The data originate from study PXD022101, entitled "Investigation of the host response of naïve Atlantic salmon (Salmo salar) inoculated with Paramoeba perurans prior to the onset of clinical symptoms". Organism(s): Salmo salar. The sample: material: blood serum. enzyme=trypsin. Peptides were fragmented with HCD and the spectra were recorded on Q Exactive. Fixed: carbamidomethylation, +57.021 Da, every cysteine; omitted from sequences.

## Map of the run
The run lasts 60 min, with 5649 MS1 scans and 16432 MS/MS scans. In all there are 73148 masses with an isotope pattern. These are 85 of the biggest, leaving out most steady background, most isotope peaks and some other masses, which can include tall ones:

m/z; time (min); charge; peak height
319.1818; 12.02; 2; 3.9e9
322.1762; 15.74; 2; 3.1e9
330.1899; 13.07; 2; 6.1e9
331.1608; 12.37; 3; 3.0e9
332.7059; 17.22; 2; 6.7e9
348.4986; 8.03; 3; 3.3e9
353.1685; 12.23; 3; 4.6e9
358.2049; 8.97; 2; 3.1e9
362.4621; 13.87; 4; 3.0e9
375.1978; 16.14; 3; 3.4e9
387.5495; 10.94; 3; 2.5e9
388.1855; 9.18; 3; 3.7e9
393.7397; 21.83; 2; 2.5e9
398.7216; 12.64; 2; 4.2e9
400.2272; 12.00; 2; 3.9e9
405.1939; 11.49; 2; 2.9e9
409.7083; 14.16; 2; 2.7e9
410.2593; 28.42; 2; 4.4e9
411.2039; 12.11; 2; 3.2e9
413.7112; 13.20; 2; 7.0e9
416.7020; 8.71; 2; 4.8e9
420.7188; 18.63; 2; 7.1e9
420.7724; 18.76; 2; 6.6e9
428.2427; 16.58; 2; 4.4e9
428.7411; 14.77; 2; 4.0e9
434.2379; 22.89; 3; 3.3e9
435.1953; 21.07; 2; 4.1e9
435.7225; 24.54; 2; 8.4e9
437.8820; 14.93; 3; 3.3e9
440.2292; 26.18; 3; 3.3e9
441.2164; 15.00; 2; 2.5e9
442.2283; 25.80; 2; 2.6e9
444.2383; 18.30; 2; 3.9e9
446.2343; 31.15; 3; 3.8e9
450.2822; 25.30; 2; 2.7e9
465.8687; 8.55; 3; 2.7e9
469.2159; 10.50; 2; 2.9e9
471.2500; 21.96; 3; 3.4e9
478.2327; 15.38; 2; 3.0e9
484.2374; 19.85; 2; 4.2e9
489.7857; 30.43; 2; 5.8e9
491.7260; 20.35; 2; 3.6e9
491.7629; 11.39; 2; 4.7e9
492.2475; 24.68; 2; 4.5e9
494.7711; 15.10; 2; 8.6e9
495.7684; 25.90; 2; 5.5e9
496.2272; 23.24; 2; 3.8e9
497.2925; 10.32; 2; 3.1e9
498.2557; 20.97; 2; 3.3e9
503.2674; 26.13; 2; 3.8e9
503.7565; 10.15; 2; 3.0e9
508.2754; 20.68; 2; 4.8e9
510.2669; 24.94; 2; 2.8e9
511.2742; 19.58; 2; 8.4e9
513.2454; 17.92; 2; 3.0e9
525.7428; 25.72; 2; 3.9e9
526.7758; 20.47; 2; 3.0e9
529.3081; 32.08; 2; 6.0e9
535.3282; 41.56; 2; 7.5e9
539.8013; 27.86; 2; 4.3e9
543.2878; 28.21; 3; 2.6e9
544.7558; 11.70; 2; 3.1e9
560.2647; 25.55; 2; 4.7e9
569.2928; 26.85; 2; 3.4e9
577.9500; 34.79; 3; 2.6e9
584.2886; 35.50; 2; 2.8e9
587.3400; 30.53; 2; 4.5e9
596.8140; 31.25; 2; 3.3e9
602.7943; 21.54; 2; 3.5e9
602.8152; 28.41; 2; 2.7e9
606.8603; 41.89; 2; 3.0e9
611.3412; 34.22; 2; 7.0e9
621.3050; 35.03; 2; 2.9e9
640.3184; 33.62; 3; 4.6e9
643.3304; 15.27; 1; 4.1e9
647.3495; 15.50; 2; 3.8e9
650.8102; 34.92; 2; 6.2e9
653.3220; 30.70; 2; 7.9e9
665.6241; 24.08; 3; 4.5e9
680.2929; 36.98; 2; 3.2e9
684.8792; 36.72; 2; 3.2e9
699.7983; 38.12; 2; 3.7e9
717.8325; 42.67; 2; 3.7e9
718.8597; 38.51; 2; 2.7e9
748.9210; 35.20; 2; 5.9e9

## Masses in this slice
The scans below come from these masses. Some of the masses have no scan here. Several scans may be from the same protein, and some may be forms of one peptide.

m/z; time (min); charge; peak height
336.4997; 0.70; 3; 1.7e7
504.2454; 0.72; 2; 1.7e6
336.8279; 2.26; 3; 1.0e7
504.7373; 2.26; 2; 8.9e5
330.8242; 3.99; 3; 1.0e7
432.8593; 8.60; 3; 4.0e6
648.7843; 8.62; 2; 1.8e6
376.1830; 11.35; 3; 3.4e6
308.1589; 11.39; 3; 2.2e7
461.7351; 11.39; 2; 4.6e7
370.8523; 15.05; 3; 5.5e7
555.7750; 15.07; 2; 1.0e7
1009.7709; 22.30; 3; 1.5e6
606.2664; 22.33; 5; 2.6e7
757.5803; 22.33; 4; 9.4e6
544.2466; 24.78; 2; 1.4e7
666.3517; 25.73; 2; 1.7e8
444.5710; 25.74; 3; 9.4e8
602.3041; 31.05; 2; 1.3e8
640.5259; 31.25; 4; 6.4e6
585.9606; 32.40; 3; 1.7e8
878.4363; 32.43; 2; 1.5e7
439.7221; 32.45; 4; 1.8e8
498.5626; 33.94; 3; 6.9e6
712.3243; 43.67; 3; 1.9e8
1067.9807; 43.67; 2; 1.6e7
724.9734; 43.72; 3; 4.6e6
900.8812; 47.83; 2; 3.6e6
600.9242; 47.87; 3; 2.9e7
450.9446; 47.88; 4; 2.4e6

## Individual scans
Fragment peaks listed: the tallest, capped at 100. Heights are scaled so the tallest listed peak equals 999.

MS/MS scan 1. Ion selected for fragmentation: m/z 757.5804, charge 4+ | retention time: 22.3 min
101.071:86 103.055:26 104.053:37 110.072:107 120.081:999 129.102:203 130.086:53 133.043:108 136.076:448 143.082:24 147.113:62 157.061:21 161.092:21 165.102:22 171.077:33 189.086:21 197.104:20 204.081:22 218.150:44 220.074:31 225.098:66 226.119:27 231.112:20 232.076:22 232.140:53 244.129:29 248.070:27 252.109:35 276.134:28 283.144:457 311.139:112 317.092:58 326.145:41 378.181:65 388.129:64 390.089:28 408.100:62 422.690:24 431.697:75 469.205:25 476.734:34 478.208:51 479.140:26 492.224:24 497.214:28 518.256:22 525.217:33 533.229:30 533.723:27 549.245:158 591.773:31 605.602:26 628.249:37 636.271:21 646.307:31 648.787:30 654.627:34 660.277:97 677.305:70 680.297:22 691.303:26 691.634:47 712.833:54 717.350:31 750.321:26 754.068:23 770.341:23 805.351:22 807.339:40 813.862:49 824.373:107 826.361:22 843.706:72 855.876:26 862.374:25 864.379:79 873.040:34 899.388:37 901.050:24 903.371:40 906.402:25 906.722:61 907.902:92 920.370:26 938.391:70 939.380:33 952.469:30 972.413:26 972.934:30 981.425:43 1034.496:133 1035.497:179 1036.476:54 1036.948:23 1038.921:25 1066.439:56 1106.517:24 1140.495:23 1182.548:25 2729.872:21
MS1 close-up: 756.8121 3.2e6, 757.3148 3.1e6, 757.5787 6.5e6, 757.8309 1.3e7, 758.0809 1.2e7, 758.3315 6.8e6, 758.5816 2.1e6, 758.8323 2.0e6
Putative IDs:
  FYTSHNGMQFSTSDKDNDKFQGNCAK (0.99)
Source protein: Fibrinogen gamma chain (fgg, A0A1S3RF10)
Labelled peaks:
101.071	Q immonium
104.053	M immonium
110.072	H immonium
120.081	F immonium
129.102	y1-H2O
130.086	y1-NH3
133.043	C(cam) immonium
136.076	Y immonium
147.113	y1
161.092	internal TS-CO
171.077	internal TS-H2O
189.086	internal TS
197.104	internal SH-CO
204.081	internal CA-CO
218.150	y2
225.098	internal SH
232.076	internal CA
244.129	internal DK
252.109	internal HN
276.134	internal QF
283.144	a2
311.139	b2
326.145	internal TSH
378.181	y3
476.734	y8^2
492.224	y4
525.217	b9-NH3^2
533.723	b9^2
549.245	y5
605.602	y16^3
636.271	b5
648.787	y11^2
654.627	y17^3
660.277	y6-NH3
677.305	y6
712.833	y12^2
750.321	b6
770.341	y13^2
805.351	y14-NH3^2
807.339	b7
813.862	y14^2
824.373	y7
843.706	y22^3
855.876	y15-NH3^2
864.379	y15^2
899.388	y16-NH3^2
906.402	y24^3
907.902	y16^2
920.370	b8-H2O
938.391	b8
952.469	y8
972.934	y17-NH3^2
981.425	y17^2
1036.948	y18-NH3^2
1066.439	b9
Probable co-eluting peptide: CSCAPGYALGEDGR, 2+, precursor 756.81. Ions: y2 232.140, b2 248.070, b3 408.100, b4 479.140, y5 533.229, y7 717.350, y10 1034.496

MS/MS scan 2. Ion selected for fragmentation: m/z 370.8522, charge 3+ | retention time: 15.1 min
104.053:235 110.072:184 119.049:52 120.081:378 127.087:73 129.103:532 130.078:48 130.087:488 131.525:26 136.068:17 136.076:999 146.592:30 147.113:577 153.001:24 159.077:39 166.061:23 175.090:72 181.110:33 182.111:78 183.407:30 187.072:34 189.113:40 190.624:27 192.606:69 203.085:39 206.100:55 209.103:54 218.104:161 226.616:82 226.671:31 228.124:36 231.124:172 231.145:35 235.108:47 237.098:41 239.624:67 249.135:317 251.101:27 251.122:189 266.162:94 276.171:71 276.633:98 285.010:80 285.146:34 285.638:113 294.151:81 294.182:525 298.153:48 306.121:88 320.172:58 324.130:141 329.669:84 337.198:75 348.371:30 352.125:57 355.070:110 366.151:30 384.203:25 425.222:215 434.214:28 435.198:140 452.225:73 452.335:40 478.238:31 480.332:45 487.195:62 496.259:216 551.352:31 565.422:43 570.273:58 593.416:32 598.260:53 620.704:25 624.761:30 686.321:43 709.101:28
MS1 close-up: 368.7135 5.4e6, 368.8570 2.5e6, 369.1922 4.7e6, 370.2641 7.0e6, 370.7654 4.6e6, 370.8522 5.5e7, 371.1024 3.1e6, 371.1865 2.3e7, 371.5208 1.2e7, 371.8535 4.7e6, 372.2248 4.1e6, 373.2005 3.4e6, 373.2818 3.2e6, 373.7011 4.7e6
Putative IDs:
  KHADYAMFK (0.99)
Source protein: Fibrinogen gamma chain (fgg, A0A1S3RF10)
Labelled peaks:
104.053	M immonium
110.072	H immonium
120.081	F immonium
129.103	y1-H2O
130.087	y1-NH3
136.076	Y immonium
147.113	y1
159.077	internal AD-CO
175.090	internal AM-CO
181.110	internal HA-CO
187.072	internal AD
203.085	internal AM
209.103	internal HA
218.104	b4-NH3^2
226.616	b4^2
235.108	internal YA
249.135	b2-NH3
266.162	b2
276.171	y2-H2O
294.182	y2
320.172	b3-NH3
324.130	internal HAD
337.198	b3
366.151	internal YAM
425.222	y3
434.214	b4-H2O
435.198	b4-NH3
452.225	b4
487.195	internal HADY
496.259	y4
598.260	b5-NH3
686.321	b6

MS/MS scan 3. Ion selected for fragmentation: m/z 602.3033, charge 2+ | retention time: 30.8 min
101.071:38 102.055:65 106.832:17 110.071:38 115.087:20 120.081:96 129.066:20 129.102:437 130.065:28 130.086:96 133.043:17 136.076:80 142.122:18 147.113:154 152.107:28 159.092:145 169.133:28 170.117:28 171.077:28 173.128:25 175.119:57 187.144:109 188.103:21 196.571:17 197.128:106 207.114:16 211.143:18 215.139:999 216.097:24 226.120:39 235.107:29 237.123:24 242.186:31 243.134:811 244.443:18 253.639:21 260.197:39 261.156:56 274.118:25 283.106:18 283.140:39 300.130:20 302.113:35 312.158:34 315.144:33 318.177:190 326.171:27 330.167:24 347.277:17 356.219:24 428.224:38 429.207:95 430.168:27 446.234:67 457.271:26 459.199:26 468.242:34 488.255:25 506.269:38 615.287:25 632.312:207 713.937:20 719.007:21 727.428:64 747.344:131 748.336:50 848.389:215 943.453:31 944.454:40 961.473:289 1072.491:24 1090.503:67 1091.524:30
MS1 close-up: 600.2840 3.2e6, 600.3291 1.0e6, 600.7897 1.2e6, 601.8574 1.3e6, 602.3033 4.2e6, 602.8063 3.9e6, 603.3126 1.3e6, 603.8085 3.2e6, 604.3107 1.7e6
Putative IDs:
  IELTDWQGNK (0.99)
Source protein: Fibrinogen gamma chain (fgg, A0A1S3RF10)
Labelled peaks:
101.071	Q immonium
102.055	E immonium
129.102	y1-H2O
130.086	y1-NH3
147.113	y1
159.092	W immonium
215.139	a2
243.134	b2
261.156	y2
274.118	internal DW-CO
300.130	internal QGN
302.113	internal DW
312.158	internal LTD-H2O
315.144	internal WQ
318.177	y3
330.167	internal LTD
356.219	b3
428.224	y4-H2O
429.207	y4-NH3
446.234	y4
457.271	b4
615.287	y5-NH3
632.312	y5
747.344	y6
848.389	y7
943.453	b8
944.454	y8-NH3
961.473	y8
1072.491	y9-H2O
1090.503	y9

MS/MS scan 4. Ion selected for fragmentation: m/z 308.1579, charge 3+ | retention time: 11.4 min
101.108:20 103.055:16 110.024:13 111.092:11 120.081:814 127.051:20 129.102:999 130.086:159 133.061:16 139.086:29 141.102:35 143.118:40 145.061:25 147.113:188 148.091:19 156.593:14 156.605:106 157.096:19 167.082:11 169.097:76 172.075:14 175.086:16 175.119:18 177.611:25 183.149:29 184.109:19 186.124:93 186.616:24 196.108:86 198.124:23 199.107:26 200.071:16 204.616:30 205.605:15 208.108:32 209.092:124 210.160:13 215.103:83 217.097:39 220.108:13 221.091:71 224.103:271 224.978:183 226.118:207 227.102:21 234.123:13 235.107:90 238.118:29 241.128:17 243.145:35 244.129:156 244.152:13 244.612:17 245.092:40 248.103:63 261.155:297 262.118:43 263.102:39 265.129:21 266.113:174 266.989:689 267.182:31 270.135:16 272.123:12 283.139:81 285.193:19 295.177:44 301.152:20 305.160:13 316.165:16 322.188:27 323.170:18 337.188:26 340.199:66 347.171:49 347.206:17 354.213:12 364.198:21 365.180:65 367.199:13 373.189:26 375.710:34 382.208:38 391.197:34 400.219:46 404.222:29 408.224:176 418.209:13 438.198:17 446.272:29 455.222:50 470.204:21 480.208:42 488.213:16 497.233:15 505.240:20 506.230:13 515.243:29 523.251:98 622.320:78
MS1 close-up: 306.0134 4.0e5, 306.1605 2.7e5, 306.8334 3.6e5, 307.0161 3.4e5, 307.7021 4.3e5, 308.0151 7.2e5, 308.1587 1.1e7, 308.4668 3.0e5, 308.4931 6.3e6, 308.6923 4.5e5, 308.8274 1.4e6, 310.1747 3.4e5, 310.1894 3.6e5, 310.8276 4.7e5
Putative IDs:
  DGKVDFNK (0.99)
Source protein: Fibrinogen gamma chain (fgg, A0A1S3RF10)
Labelled peaks:
101.108	K immonium
120.081	F immonium
129.102	y1-H2O
130.086	y1-NH3
145.061	a2
147.113	y1
204.616	y3^2
243.145	y2-H2O
244.129	y2-NH3
261.155	y2
283.139	b3-H2O
285.193	internal GKV
301.152	b3
367.199	y6-NH3^2
375.710	y6^2
382.208	b4-H2O
391.197	y3-NH3
400.219	b4
404.222	y7^2
408.224	y3
497.233	b5-H2O
505.240	y4-H2O
506.230	y4-NH3
515.243	b5
523.251	y4
622.320	y5

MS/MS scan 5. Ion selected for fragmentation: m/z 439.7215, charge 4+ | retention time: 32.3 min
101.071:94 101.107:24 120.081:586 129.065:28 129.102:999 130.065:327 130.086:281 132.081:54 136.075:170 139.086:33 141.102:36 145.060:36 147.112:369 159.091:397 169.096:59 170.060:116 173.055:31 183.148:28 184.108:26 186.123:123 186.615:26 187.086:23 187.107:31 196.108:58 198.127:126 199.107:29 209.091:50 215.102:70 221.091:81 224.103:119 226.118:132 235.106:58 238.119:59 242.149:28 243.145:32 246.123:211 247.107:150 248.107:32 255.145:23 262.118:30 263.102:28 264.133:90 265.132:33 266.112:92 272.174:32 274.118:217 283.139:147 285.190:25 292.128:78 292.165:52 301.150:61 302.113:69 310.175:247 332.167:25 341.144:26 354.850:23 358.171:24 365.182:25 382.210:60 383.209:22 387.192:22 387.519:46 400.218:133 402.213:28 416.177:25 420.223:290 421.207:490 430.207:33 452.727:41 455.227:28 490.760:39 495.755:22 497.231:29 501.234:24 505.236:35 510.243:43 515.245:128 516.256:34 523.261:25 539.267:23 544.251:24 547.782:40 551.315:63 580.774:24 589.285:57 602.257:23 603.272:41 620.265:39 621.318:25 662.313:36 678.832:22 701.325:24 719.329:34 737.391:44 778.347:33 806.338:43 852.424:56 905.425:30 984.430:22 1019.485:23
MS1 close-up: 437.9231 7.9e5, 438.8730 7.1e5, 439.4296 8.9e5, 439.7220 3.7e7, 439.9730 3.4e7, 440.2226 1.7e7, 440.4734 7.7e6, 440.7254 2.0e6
Compared with scan 4, the neutral mass is about 833.41 Da heavier. The peaks in common include scan 4's b3, b4, b5 and y1. Moved by the same mass, divided by the ion's charge: that scan's y3^2 to 621.318 (y9^2 here).
Putative IDs:
  DGKVDFNKDWIQYK (0.99)
Source protein: Fibrinogen gamma chain (fgg, A0A1S3RF10)
Labelled peaks:
101.071	Q immonium
101.107	K immonium
120.081	F immonium
129.102	y1-H2O
130.086	y1-NH3
136.075	Y immonium
145.060	a2
147.112	y1
159.091	W immonium
173.055	b2
186.123	internal GK
187.107	internal VD-CO
215.102	internal VD
235.106	internal DF-CO
242.149	internal IQ
243.145	internal NK
262.118	internal FN
263.102	internal DF
264.133	internal QY-CO
274.118	internal DW-CO
283.139	b3-H2O
285.190	internal GKV
292.128	internal QY
292.165	y2-H2O
301.150	b3
302.113	internal DW
310.175	y2
358.171	internal NKD
382.210	b4-H2O
400.218	b4
420.223	y3-H2O
421.207	y3-NH3
430.207	internal KDW
452.727	b8^2
490.760	y7^2
497.231	b5-H2O
501.234	b9-H2O^2
505.236	internal DFNK
510.243	b9^2
515.245	b5
539.267	y8-NH3^2
544.251	internal NKDW
547.782	y8^2
551.315	y4
621.318	y9^2
662.313	b6
678.832	y10^2
737.391	y5
852.424	y6
1019.485	b9

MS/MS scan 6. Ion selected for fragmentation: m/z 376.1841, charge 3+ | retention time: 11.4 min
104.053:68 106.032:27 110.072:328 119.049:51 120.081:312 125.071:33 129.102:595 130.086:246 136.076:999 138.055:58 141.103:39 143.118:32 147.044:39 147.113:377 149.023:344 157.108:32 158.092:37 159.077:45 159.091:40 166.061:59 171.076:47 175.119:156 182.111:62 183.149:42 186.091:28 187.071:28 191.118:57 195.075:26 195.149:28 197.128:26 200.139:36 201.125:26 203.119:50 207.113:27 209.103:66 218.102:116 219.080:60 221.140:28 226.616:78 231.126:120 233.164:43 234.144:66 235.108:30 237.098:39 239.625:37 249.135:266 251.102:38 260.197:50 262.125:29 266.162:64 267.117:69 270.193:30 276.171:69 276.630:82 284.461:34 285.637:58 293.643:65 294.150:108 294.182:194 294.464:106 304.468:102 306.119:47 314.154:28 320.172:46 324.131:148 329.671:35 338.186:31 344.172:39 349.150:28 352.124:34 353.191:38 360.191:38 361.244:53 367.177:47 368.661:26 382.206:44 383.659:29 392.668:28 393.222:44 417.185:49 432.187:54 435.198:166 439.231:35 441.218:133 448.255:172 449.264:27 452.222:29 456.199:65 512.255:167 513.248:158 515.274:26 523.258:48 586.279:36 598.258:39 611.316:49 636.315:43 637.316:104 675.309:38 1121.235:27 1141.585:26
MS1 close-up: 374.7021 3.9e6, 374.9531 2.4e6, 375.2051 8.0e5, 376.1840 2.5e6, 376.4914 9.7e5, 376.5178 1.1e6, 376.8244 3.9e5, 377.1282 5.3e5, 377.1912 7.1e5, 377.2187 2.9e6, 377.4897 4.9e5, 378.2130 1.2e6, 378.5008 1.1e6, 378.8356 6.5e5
Against scan 2, the neutral mass is about 16.00 Da heavier. Recurring here: scan 2's b2, b4, b4^2, y1 and y2. Shifted by that mass: that scan's y3 to 441.218, y4 to 512.255.
Putative IDs:
  KHADYAM(ox)FK (0.99)
Source protein: Fibrinogen gamma chain (fgg, A0A1S3RF10)
Labelled peaks:
104.053	M immonium
110.072	H immonium
120.081	F immonium
125.071	b2-NH3^2
129.102	y1-H2O
130.086	y1-NH3
136.076	Y immonium
147.113	y1
159.077	internal AD-CO
187.071	internal AD
207.113	internal YA-CO
209.103	internal HA
218.102	b4-NH3^2
219.080	internal AM(ox)
226.616	b4^2
235.108	internal YA
249.135	b2-NH3
266.162	b2
276.171	y2-H2O
294.182	y2
320.172	b3-NH3
324.131	internal HAD
417.185	b7^2
435.198	b4-NH3
441.218	y3
448.255	y4-CH4SO
452.222	b4
512.255	y4
598.258	b5-NH3
611.316	y5-CH4SO

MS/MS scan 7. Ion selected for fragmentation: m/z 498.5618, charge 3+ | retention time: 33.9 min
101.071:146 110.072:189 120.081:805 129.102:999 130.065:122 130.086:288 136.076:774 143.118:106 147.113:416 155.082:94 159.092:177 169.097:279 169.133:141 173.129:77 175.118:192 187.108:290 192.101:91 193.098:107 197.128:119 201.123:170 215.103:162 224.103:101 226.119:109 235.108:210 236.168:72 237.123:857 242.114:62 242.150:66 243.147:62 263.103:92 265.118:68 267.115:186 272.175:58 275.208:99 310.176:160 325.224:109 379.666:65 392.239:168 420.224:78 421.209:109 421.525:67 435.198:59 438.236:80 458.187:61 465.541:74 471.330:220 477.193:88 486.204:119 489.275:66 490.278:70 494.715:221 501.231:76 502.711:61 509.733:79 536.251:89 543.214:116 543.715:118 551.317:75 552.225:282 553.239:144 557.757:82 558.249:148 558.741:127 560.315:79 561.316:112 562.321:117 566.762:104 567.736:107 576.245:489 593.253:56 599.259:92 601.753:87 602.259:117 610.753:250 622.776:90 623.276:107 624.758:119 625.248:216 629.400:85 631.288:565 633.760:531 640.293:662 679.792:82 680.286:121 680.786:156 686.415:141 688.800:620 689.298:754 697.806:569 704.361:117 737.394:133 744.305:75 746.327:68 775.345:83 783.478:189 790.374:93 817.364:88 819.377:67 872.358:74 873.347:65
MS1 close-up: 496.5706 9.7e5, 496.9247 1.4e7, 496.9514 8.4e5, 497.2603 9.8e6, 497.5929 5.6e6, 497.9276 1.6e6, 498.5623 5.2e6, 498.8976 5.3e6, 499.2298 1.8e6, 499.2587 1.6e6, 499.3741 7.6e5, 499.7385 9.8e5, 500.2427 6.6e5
Relative to scan 5, the neutral mass is about 262.19 Da lighter. Shared peaks include that scan's y1, y2, y4 and y5.
Putative IDs:
  VDFNKDWIQYK with a calcium ion in place of two protons (+37.947 Da) (unlocalised) (0.90)
Source protein: Fibrinogen gamma chain (fgg, A0A1S3RF10)
Labelled peaks:
101.071	Q immonium
120.081	F immonium
129.102	y1-H2O
130.086	y1-NH3
136.076	Y immonium
147.113	y1
159.092	W immonium
187.108	a2
215.103	b2
310.176	y2
420.224	y3-H2O
421.209	y3-NH3
438.236	y3
465.541	y10^3
501.231	y7-NH3^2
509.733	y7^2
551.317	y4
557.757	y8-H2O^2
558.249	y8-NH3^2
566.762	y8^2
631.288	y9-H2O^2
640.293	y9^2
688.800	y10-H2O^2
689.298	y10-NH3^2
697.806	y10^2
737.394	y5
872.358	y6-H2O
873.347	y6-NH3

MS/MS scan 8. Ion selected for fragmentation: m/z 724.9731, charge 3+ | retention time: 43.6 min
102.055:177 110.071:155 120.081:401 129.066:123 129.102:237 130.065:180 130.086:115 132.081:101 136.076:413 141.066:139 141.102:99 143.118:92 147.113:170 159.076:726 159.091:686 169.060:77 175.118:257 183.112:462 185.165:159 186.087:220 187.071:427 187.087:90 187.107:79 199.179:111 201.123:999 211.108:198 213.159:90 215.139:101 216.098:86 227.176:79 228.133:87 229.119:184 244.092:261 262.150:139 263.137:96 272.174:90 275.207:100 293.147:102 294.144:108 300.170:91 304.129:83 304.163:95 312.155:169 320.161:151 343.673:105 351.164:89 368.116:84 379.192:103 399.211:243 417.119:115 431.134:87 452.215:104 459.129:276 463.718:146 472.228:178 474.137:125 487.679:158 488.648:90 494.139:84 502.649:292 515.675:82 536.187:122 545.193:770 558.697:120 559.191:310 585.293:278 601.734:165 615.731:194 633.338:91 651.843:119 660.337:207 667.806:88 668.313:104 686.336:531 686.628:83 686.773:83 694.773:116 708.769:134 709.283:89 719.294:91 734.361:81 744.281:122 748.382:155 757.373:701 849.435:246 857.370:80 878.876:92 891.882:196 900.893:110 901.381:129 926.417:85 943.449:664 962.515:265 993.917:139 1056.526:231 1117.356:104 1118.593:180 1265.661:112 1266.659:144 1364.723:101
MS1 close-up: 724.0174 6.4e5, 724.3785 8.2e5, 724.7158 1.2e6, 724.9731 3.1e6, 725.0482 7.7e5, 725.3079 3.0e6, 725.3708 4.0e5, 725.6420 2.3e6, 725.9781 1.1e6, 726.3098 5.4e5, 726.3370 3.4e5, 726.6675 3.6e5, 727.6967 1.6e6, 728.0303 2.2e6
Putative IDs:
  DAGESGYDNGIIWATWHSR + a calcium ion in place of two protons (+37.947 Da) (site open) (0.90)
Source protein: Fibrinogen gamma chain (fgg, A0A1S3RF10)
Labelled peaks:
102.055	E immonium
110.071	H immonium
136.076	Y immonium
159.076	a2
159.091	W immonium
169.060	b2-H2O
175.118	y1
187.071	b2
216.098	a3
244.092	b3
262.150	y2
293.147	y4^2
343.673	y5^2
379.192	y6^2
399.211	y3
463.718	y7-NH3^2
472.228	y7^2
585.293	y4
686.336	y5
686.628	y18^3
719.294	parent-NH3^3
757.373	y6
857.370	y14^2
891.882	y15-H2O^2
900.893	y15^2
926.417	y7-NH3
943.449	y7
993.917	y17^2
1056.526	y8
1117.356	b11

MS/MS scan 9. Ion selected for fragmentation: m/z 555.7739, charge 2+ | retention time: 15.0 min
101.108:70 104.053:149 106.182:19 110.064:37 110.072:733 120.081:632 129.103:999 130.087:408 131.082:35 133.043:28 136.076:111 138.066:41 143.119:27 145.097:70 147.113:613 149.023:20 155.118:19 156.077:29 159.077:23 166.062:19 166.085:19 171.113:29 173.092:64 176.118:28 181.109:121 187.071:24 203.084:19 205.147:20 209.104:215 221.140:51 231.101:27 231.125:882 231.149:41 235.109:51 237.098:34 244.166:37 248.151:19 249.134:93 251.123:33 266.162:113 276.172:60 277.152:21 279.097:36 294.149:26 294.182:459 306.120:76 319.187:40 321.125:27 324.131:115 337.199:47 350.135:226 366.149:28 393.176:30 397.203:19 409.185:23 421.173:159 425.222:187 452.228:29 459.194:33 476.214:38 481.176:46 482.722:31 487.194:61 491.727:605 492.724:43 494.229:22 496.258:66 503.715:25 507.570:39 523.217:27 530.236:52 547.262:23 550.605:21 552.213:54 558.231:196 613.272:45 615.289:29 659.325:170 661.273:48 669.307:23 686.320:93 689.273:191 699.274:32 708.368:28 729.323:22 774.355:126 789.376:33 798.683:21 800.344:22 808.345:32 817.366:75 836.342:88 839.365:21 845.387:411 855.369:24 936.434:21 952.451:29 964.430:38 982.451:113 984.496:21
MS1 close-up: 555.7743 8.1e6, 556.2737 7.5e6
The same neutral mass as scan 2, in a different charge state and at about the same time. The peaks in common include that scan's b2, b3, b4, b6, y1, y2, y3 and y4.
Putative IDs:
  KHADYAMFK (0.99)
Source protein: Fibrinogen gamma chain (fgg, A0A1S3RF10)
Labelled peaks:
101.108	a1
104.053	M immonium
110.072	H immonium
120.081	F immonium
129.103	y1-H2O
130.087	y1-NH3
136.076	Y immonium
147.113	y1
159.077	internal AD-CO
181.109	internal HA-CO
187.071	internal AD
203.084	internal AM
209.104	internal HA
235.109	internal YA
248.151	b2-H2O
249.134	b2-NH3
266.162	b2
276.172	y2-H2O
277.152	y2-NH3
279.097	internal DY
294.182	y2
319.187	b3-H2O
324.131	internal HAD
337.199	b3
350.135	internal ADY
366.149	internal YAM
409.185	b7^2
421.173	internal ADYA
425.222	y3
452.228	b4
481.176	internal DYAM
482.722	b8^2
487.194	internal HADY
491.727	y8^2
496.258	y4
547.262	parent-NH3^2
615.289	b5
659.325	y5
669.307	b6-NH3
686.320	b6
774.355	y6
789.376	a7
800.344	b7-NH3
817.366	b7
845.387	y7
964.430	b8
982.451	y8

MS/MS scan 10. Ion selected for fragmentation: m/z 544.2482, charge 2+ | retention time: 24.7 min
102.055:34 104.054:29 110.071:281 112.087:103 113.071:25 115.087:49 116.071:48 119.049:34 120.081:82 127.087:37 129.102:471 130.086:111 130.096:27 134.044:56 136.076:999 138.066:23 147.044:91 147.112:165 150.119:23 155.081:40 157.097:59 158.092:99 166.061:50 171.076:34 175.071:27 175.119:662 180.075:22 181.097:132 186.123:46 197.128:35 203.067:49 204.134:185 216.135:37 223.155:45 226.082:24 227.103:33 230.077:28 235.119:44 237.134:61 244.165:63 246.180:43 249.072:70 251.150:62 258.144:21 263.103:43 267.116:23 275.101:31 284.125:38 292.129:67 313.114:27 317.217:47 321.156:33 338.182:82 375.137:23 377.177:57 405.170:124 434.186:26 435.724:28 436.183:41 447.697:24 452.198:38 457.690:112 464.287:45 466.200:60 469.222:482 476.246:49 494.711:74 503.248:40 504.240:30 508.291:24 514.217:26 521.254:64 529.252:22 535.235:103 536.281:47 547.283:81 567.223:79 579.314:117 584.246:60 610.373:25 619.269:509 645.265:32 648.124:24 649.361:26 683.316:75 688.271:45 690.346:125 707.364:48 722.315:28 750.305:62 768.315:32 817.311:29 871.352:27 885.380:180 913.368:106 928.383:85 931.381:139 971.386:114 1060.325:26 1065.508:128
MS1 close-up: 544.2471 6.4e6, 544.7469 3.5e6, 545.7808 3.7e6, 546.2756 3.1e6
Putative IDs:
  VGPEVDMYR with a sodium ion in place of a proton (+21.982 Da) (unlocalised) (0.90)
Source protein: Fibrinogen gamma chain (fgg, A0A1S3RF10)
Labelled peaks:
104.054	M immonium
112.087	R-NH3 immonium
127.087	internal GP-CO
129.102	a2
136.076	Y immonium
155.081	internal GP
157.097	b2
158.092	y1-NH3
175.119	y1
321.156	y2-NH3
338.182	y2
377.177	a4
405.170	b4
452.198	y3-NH3
457.690	y7-NH3^2
466.200	y7^2
469.222	y3
476.246	a5
494.711	y8^2
504.240	b5
535.235	parent-H2O^2
567.223	y4-NH3
584.246	y4
619.269	b6
683.316	y5
722.315	a7
750.305	b7
817.311	y6-NH3
885.380	a8
913.368	b8
931.381	y7
971.386	y8-NH3

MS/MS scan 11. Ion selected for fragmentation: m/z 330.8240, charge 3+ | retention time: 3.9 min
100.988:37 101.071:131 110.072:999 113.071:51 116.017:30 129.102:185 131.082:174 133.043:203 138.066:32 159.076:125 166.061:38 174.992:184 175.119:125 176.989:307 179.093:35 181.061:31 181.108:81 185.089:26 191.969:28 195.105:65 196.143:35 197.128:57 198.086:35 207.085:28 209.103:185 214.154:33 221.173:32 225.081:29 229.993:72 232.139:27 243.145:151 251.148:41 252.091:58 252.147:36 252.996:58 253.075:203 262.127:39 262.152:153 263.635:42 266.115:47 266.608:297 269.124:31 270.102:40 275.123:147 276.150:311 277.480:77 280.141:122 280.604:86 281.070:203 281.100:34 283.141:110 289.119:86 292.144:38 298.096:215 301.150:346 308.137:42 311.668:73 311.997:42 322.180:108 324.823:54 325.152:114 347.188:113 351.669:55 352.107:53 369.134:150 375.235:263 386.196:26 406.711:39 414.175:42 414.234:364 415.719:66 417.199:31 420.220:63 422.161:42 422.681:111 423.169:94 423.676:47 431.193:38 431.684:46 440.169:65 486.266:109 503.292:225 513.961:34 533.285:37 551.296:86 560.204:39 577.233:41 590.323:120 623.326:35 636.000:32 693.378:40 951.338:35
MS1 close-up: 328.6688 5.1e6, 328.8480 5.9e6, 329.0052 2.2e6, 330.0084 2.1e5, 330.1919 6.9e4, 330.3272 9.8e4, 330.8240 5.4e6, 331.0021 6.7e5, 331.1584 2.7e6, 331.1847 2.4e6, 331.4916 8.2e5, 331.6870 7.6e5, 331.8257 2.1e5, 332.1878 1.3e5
Putative IDs:
  CHAAHLN(-nh3)GK (0.75)
Source protein: Fibrinogen gamma chain (fgg, A0A1S3RF10), if the peptide is right
Labelled peaks:
110.072	H immonium
129.102	y1-H2O
133.043	a1
270.102	a2
276.150	y5^2
277.480	y8^3
280.141	internal HAA
283.141	y3-H2O
289.119	b5^2
298.096	b2
301.150	y3
311.668	y6^2
324.823	parent-H2O^3
325.152	parent-NH3^3
347.188	y7^2
369.134	b3
414.234	y4
415.719	y8^2
417.199	internal HAAH
422.161	b4-H2O
422.681	b8^2
440.169	b4
551.296	y5
577.233	b5
693.378	y7

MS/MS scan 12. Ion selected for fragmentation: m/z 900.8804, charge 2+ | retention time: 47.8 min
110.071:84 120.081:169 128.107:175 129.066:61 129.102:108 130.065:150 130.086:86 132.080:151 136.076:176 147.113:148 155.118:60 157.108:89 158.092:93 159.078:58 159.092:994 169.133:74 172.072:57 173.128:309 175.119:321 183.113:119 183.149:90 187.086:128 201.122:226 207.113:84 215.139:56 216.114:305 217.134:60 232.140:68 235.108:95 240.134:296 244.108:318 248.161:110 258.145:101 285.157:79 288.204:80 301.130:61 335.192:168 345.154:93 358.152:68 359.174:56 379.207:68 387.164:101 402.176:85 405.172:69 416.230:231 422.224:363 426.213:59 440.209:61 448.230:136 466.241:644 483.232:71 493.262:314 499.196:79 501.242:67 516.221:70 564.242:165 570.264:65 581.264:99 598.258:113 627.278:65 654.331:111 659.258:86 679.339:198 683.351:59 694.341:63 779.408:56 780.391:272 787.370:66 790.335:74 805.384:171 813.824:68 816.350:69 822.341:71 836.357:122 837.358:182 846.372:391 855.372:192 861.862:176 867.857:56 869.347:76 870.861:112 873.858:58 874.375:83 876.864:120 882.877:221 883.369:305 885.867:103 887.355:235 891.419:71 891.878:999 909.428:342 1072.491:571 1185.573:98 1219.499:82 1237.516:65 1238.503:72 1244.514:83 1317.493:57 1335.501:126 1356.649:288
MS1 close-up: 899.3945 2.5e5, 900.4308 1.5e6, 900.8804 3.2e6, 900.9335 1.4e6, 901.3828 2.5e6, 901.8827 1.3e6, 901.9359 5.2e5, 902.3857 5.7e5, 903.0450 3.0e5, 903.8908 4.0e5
Putative IDs:
  EQFLVYCEIDSFGR, carrying a calcium ion in place of two protons (+37.947 Da) at an undetermined site (0.90)
Source protein: Fibrinogen gamma chain (fgg, A0A1S3RF10)
Labelled peaks:
120.081	F immonium
136.076	Y immonium
157.108	y1-H2O
158.092	y1-NH3
175.119	y1
232.140	y2
379.207	y3
387.164	b3-H2O
405.172	b3
448.230	y4-H2O
466.241	y4
501.242	b4-NH3
564.242	y5-NH3
581.264	y5
694.341	y6
780.391	b6
836.357	y13^2
891.878	parent-H2O^2
1317.493	b10-H2O
1335.501	b10

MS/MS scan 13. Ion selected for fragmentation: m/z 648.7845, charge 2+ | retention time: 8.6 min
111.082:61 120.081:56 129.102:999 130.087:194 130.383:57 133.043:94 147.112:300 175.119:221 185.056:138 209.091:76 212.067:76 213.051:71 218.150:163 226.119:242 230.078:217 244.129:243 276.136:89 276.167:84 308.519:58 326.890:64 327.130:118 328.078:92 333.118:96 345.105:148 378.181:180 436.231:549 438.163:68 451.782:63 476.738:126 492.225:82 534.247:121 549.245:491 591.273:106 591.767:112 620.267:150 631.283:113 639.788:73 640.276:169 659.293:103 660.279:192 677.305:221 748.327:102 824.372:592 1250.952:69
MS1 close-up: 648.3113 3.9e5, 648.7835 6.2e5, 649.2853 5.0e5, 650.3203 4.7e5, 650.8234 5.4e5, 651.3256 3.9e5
Against scan 1, this peptide measures about 1730.74 Da lighter. Recurring here: scan 1's y1, y2, y3, y4, y5, y6, y7 and y8^2.
Putative IDs:
  DNDKFQGNCAK (0.99)
Source protein: Fibrinogen gamma chain (fgg, A0A1S3RF10)
Labelled peaks:
120.081	F immonium
129.102	y1-H2O
130.087	y1-NH3
133.043	C(cam) immonium
147.112	y1
212.067	b2-H2O
213.051	b2-NH3
218.150	y2
230.078	b2
244.129	internal DK
276.136	internal FQ
328.078	b3-NH3
345.105	b3
378.181	y3
476.738	y8^2
492.225	y4
534.247	y9^2
549.245	y5
591.273	y10^2
620.267	b5
640.276	parent-NH3^2
660.279	y6-NH3
677.305	y6
748.327	b6
824.372	y7

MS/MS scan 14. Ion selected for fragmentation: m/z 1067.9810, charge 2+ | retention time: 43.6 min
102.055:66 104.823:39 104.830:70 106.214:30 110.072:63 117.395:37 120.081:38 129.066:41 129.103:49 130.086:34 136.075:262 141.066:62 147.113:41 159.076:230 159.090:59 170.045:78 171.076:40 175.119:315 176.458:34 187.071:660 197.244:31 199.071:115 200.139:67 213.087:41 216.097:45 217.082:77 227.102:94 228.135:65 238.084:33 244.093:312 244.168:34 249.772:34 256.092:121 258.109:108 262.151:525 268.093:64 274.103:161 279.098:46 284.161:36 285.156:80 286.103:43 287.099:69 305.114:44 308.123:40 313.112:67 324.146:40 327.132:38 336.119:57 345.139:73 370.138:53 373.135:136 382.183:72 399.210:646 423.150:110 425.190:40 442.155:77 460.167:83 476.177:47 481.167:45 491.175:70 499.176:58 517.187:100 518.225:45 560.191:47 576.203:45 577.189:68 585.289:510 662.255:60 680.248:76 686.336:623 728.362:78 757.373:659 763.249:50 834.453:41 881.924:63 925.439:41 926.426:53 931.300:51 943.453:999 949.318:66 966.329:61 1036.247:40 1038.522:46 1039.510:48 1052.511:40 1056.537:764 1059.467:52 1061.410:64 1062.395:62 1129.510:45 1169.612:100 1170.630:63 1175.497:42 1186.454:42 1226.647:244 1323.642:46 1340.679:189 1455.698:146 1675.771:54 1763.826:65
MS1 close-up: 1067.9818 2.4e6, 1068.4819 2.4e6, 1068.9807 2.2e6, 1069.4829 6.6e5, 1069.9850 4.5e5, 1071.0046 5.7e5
Against scan 8, this peptide measures about 37.95 Da lighter. Shared peaks include scan 8's y1, y2, y3, y4, y5, y6, y7 and y8. Shifted by that mass, divided by the ion's charge: that scan's y15^2 to 881.924.
Putative IDs:
  DAGESGYDNGIIWATWHSR (0.99)
Source protein: Fibrinogen gamma chain (fgg, A0A1S3RF10)
Labelled peaks:
102.055	E immonium
110.072	H immonium
129.066	internal AG
136.075	Y immonium
159.076	a2
159.090	W immonium
175.119	y1
187.071	b2
199.071	internal ES-H2O
216.097	a3
217.082	internal ES
244.093	b3
256.092	internal GES-H2O
258.109	internal AGE
262.151	y2
274.103	internal GES
279.098	internal YD
285.156	internal NGI
287.099	internal DNG
308.123	internal SGY
324.146	internal WH
336.119	internal GYD
345.139	a4
373.135	b4
382.183	y3-NH3
399.210	y3
423.150	internal SGYD
425.190	internal TWH
442.155	b5-H2O
460.167	b5
499.176	b6-H2O
517.187	b6
585.289	y4
680.248	b7
686.336	y5
728.362	y12^2
757.373	y6
881.924	y15^2
925.439	y7-H2O
926.426	y7-NH3
943.453	y7
949.318	b10-NH3
1038.522	y8-H2O
1039.510	y8-NH3
1056.537	y8
1059.467	parent-NH3^2
1061.410	b11-H2O
1062.395	b11-NH3
1169.612	y9
1226.647	y10
1340.679	y11

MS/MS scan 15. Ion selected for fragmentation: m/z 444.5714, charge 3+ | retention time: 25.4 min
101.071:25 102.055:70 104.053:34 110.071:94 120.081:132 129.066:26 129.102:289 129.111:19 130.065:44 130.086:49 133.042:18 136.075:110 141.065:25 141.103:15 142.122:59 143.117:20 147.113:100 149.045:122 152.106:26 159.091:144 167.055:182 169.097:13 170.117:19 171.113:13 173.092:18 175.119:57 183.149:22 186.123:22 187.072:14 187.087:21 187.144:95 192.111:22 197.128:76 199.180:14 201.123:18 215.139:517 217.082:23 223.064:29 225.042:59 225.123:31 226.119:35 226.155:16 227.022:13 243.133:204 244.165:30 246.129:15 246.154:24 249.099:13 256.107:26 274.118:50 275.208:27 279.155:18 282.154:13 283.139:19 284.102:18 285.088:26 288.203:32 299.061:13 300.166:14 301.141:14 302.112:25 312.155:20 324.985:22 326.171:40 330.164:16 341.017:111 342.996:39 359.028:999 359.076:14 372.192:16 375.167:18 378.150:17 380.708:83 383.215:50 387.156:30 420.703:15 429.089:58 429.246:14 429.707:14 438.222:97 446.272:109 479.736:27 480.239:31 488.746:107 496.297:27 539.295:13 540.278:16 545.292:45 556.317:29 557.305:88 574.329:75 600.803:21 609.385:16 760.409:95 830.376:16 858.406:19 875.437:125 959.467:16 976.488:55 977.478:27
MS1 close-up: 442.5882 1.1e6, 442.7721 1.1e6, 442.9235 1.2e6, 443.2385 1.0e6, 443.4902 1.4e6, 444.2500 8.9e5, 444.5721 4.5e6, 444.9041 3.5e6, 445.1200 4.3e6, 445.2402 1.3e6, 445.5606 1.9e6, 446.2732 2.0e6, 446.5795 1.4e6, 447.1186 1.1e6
Relative to scan 3, the neutral mass is about 128.10 Da heavier. Recurring here: that scan's b2 and y1. Moved by the same mass: scan 3's y3 to 446.272 (y4 here), y4 to 574.329 (y5 here), y5 to 760.409 (y6 here), y6 to 875.437 (y7 here), y7 to 976.488 (y8 here).
Putative IDs:
  IELTDWQGNKK (0.99)
Source protein: Fibrinogen gamma chain (fgg, A0A1S3RF10)
Labelled peaks:
101.071	Q immonium
102.055	E immonium
129.102	y1-H2O
130.086	y1-NH3
147.113	y1
159.091	W immonium
215.139	a2
225.123	b2-H2O
243.133	b2
275.208	y2
279.155	y5-NH3^2
300.166	internal GNK
312.155	internal LTD-H2O
330.164	internal LTD
372.192	y6-NH3^2
380.708	y6^2
429.246	y4-NH3
429.707	y7-NH3^2
438.222	y7^2
446.272	y4
479.736	y8-H2O^2
480.239	y8-H2O^2 iso1
488.746	y8^2
545.292	y9^2
557.305	y5-NH3
574.329	y5
600.803	y10-H2O^2
760.409	y6
858.406	y7-NH3
875.437	y7
976.488	y8

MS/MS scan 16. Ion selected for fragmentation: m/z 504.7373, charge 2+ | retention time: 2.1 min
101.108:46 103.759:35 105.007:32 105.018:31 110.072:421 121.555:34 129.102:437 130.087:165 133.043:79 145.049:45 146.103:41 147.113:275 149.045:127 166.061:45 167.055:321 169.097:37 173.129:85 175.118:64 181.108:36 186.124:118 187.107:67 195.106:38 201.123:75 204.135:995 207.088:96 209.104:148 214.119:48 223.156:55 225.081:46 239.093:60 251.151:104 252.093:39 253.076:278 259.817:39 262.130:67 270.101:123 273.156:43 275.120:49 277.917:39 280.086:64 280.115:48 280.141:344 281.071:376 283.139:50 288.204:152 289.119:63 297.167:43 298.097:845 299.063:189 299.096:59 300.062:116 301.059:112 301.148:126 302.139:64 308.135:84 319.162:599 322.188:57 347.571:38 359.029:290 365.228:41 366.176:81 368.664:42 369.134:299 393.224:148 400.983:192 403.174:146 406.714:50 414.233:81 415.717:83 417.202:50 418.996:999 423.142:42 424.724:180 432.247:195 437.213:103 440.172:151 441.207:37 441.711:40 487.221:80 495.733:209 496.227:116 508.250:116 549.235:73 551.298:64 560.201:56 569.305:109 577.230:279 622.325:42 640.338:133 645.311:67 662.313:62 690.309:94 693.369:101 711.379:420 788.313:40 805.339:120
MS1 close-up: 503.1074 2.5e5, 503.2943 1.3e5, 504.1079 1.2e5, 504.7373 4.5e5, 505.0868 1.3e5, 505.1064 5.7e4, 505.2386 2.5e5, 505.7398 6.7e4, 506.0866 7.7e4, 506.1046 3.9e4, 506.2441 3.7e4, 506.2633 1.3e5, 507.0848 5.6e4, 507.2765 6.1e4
Putative IDs:
  CHAAHLN(deam)GK (0.99)
Source protein: Fibrinogen gamma chain (fgg, A0A1S3RF10)
Labelled peaks:
101.108	K immonium
110.072	H immonium
129.102	y1-H2O
130.087	y1-NH3
133.043	a1
147.113	y1
181.108	internal HA-CO
186.124	y2-H2O
187.107	y2-NH3
204.135	y2
209.104	internal HA
223.156	internal HL-CO
251.151	internal HL
270.101	a2
280.086	b2-H2O
280.115	b5-H2O^2
280.141	internal HAA
289.119	b5^2
298.097	b2
301.148	y3-H2O
319.162	y3
322.188	internal AHL
366.176	internal HLN(deam)
369.134	b3
393.224	internal AAHL
403.174	b7^2
414.233	y4-H2O
417.202	internal HAAH
424.724	y8^2
432.247	y4
437.213	internal AHLN(deam)
440.172	b4
495.733	parent-H2O^2
496.227	parent-NH3^2
549.235	a5
569.305	y5
577.230	b5
640.338	y6
690.309	b6
711.379	y7
788.313	b7-NH3
805.339	b7

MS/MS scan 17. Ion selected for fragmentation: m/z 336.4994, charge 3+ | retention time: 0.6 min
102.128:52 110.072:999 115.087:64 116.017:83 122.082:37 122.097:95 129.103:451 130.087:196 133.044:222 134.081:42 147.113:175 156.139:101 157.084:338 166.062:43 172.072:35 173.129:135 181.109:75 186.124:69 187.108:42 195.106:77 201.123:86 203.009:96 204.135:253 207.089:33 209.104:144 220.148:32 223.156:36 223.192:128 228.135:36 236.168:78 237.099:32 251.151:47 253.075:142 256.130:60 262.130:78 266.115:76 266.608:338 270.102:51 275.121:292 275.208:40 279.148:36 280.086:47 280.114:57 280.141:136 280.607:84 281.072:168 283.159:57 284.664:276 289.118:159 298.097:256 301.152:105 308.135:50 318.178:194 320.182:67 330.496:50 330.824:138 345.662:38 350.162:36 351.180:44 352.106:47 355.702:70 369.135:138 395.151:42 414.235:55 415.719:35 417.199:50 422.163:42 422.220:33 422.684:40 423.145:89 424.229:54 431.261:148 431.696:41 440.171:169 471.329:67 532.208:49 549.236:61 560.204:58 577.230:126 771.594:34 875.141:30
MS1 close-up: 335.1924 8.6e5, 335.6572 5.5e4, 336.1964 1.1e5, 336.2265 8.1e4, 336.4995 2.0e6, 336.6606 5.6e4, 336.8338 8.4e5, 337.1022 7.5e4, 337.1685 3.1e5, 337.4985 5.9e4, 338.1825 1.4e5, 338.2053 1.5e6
Compared with scan 16, the neutral mass is about 0.98 Da lighter. Shared peaks include scan 16's b2, b3, b4, b5, b5^2, y1 and y2. Moved by the same mass, divided by the ion's charge: scan 16's y3 to 318.178, y4 to 431.261, y8^2 to 424.229.
Putative IDs:
  CHAAHLNGK (0.99)
Source protein: Fibrinogen gamma chain (fgg, A0A1S3RF10)
Labelled peaks:
110.072	H immonium
129.103	y1-H2O
130.087	y1-NH3
133.044	a1
147.113	y1
172.072	internal NG
181.109	internal HA-CO
186.124	y2-H2O
187.108	y2-NH3
204.135	y2
209.104	internal HA
223.156	internal HL-CO
228.135	internal LN
251.151	internal HL
270.102	a2
280.086	b2-H2O
280.114	b5-H2O^2
280.141	internal HAA
283.159	y8^3
284.664	y5^2
289.118	b5^2
298.097	b2
301.152	y3-NH3
318.178	y3
320.182	y6^2
330.496	parent-H2O^3
330.824	parent-NH3^3
345.662	b6^2
355.702	y7^2
369.135	b3
414.235	y4-NH3
415.719	y8-NH3^2
417.199	internal HAAH
422.163	b4-H2O
422.684	b8-NH3^2
424.229	y8^2
431.261	y4
440.171	b4
549.236	a5
577.230	b5

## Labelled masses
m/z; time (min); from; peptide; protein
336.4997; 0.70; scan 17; CHAAHLNGK; fgg
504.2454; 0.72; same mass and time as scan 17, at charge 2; CHAAHLNGK; fgg
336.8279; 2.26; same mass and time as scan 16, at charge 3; CHAAHLN(deam)GK; fgg
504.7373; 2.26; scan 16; CHAAHLN(deam)GK; fgg
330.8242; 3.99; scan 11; CHAAHLN(-nh3)GK (uncertain); fgg, if the peptide is right
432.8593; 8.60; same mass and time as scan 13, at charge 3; DNDKFQGNCAK; fgg
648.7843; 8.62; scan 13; DNDKFQGNCAK; fgg
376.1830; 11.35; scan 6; KHADYAM(ox)FK; fgg
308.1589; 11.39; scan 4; DGKVDFNK; fgg
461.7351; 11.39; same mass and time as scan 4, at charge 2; DGKVDFNK; fgg
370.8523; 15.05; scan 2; KHADYAMFK; fgg
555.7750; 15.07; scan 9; KHADYAMFK; fgg
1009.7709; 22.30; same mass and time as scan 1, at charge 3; FYTSHNGMQFSTSDKDNDKFQGNCAK; fgg
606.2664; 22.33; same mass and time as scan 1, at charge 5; FYTSHNGMQFSTSDKDNDKFQGNCAK; fgg
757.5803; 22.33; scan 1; FYTSHNGMQFSTSDKDNDKFQGNCAK; fgg
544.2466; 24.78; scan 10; VGPEVDMYR and a sodium ion in place of a proton (+21.982 Da), position not fixed by the fragments; fgg
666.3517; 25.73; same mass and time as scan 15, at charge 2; IELTDWQGNKK; fgg
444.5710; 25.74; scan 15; IELTDWQGNKK; fgg
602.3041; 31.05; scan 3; IELTDWQGNK; fgg
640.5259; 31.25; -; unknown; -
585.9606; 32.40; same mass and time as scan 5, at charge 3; DGKVDFNKDWIQYK; fgg
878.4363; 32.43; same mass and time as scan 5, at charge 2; DGKVDFNKDWIQYK; fgg
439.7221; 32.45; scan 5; DGKVDFNKDWIQYK; fgg
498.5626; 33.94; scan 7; VDFNKDWIQYK with a calcium ion in place of two protons (+37.947 Da); the site is not settled; fgg
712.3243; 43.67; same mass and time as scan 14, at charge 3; DAGESGYDNGIIWATWHSR; fgg
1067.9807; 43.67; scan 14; DAGESGYDNGIIWATWHSR; fgg
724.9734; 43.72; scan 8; DAGESGYDNGIIWATWHSR plus a calcium ion in place of two protons (+37.947 Da), site not determined; fgg
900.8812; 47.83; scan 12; EQFLVYCEIDSFGR with a calcium ion in place of two protons (+37.947 Da) (unlocalised); fgg
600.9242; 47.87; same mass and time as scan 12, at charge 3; EQFLVYCEIDSFGR plus a calcium ion in place of two protons (+37.947 Da), site not determined; fgg
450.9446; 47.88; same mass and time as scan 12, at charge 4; EQFLVYCEIDSFGR with a calcium ion in place of two protons (+37.947 Da) (unlocalised); fgg

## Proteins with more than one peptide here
- Scans 1, 2, 3, 4, 5, 6, 7, 8, 9, 10, 12, 13, 14, 15, 16 and 17: 12 peptides of Fibrinogen gamma chain (fgg, A0A1S3RF10). These scans cover residues 195-208, 218-231, 267-294, 322-347, 358-366 and 377-395 of its 429 residues. Scan 11 may belong here too.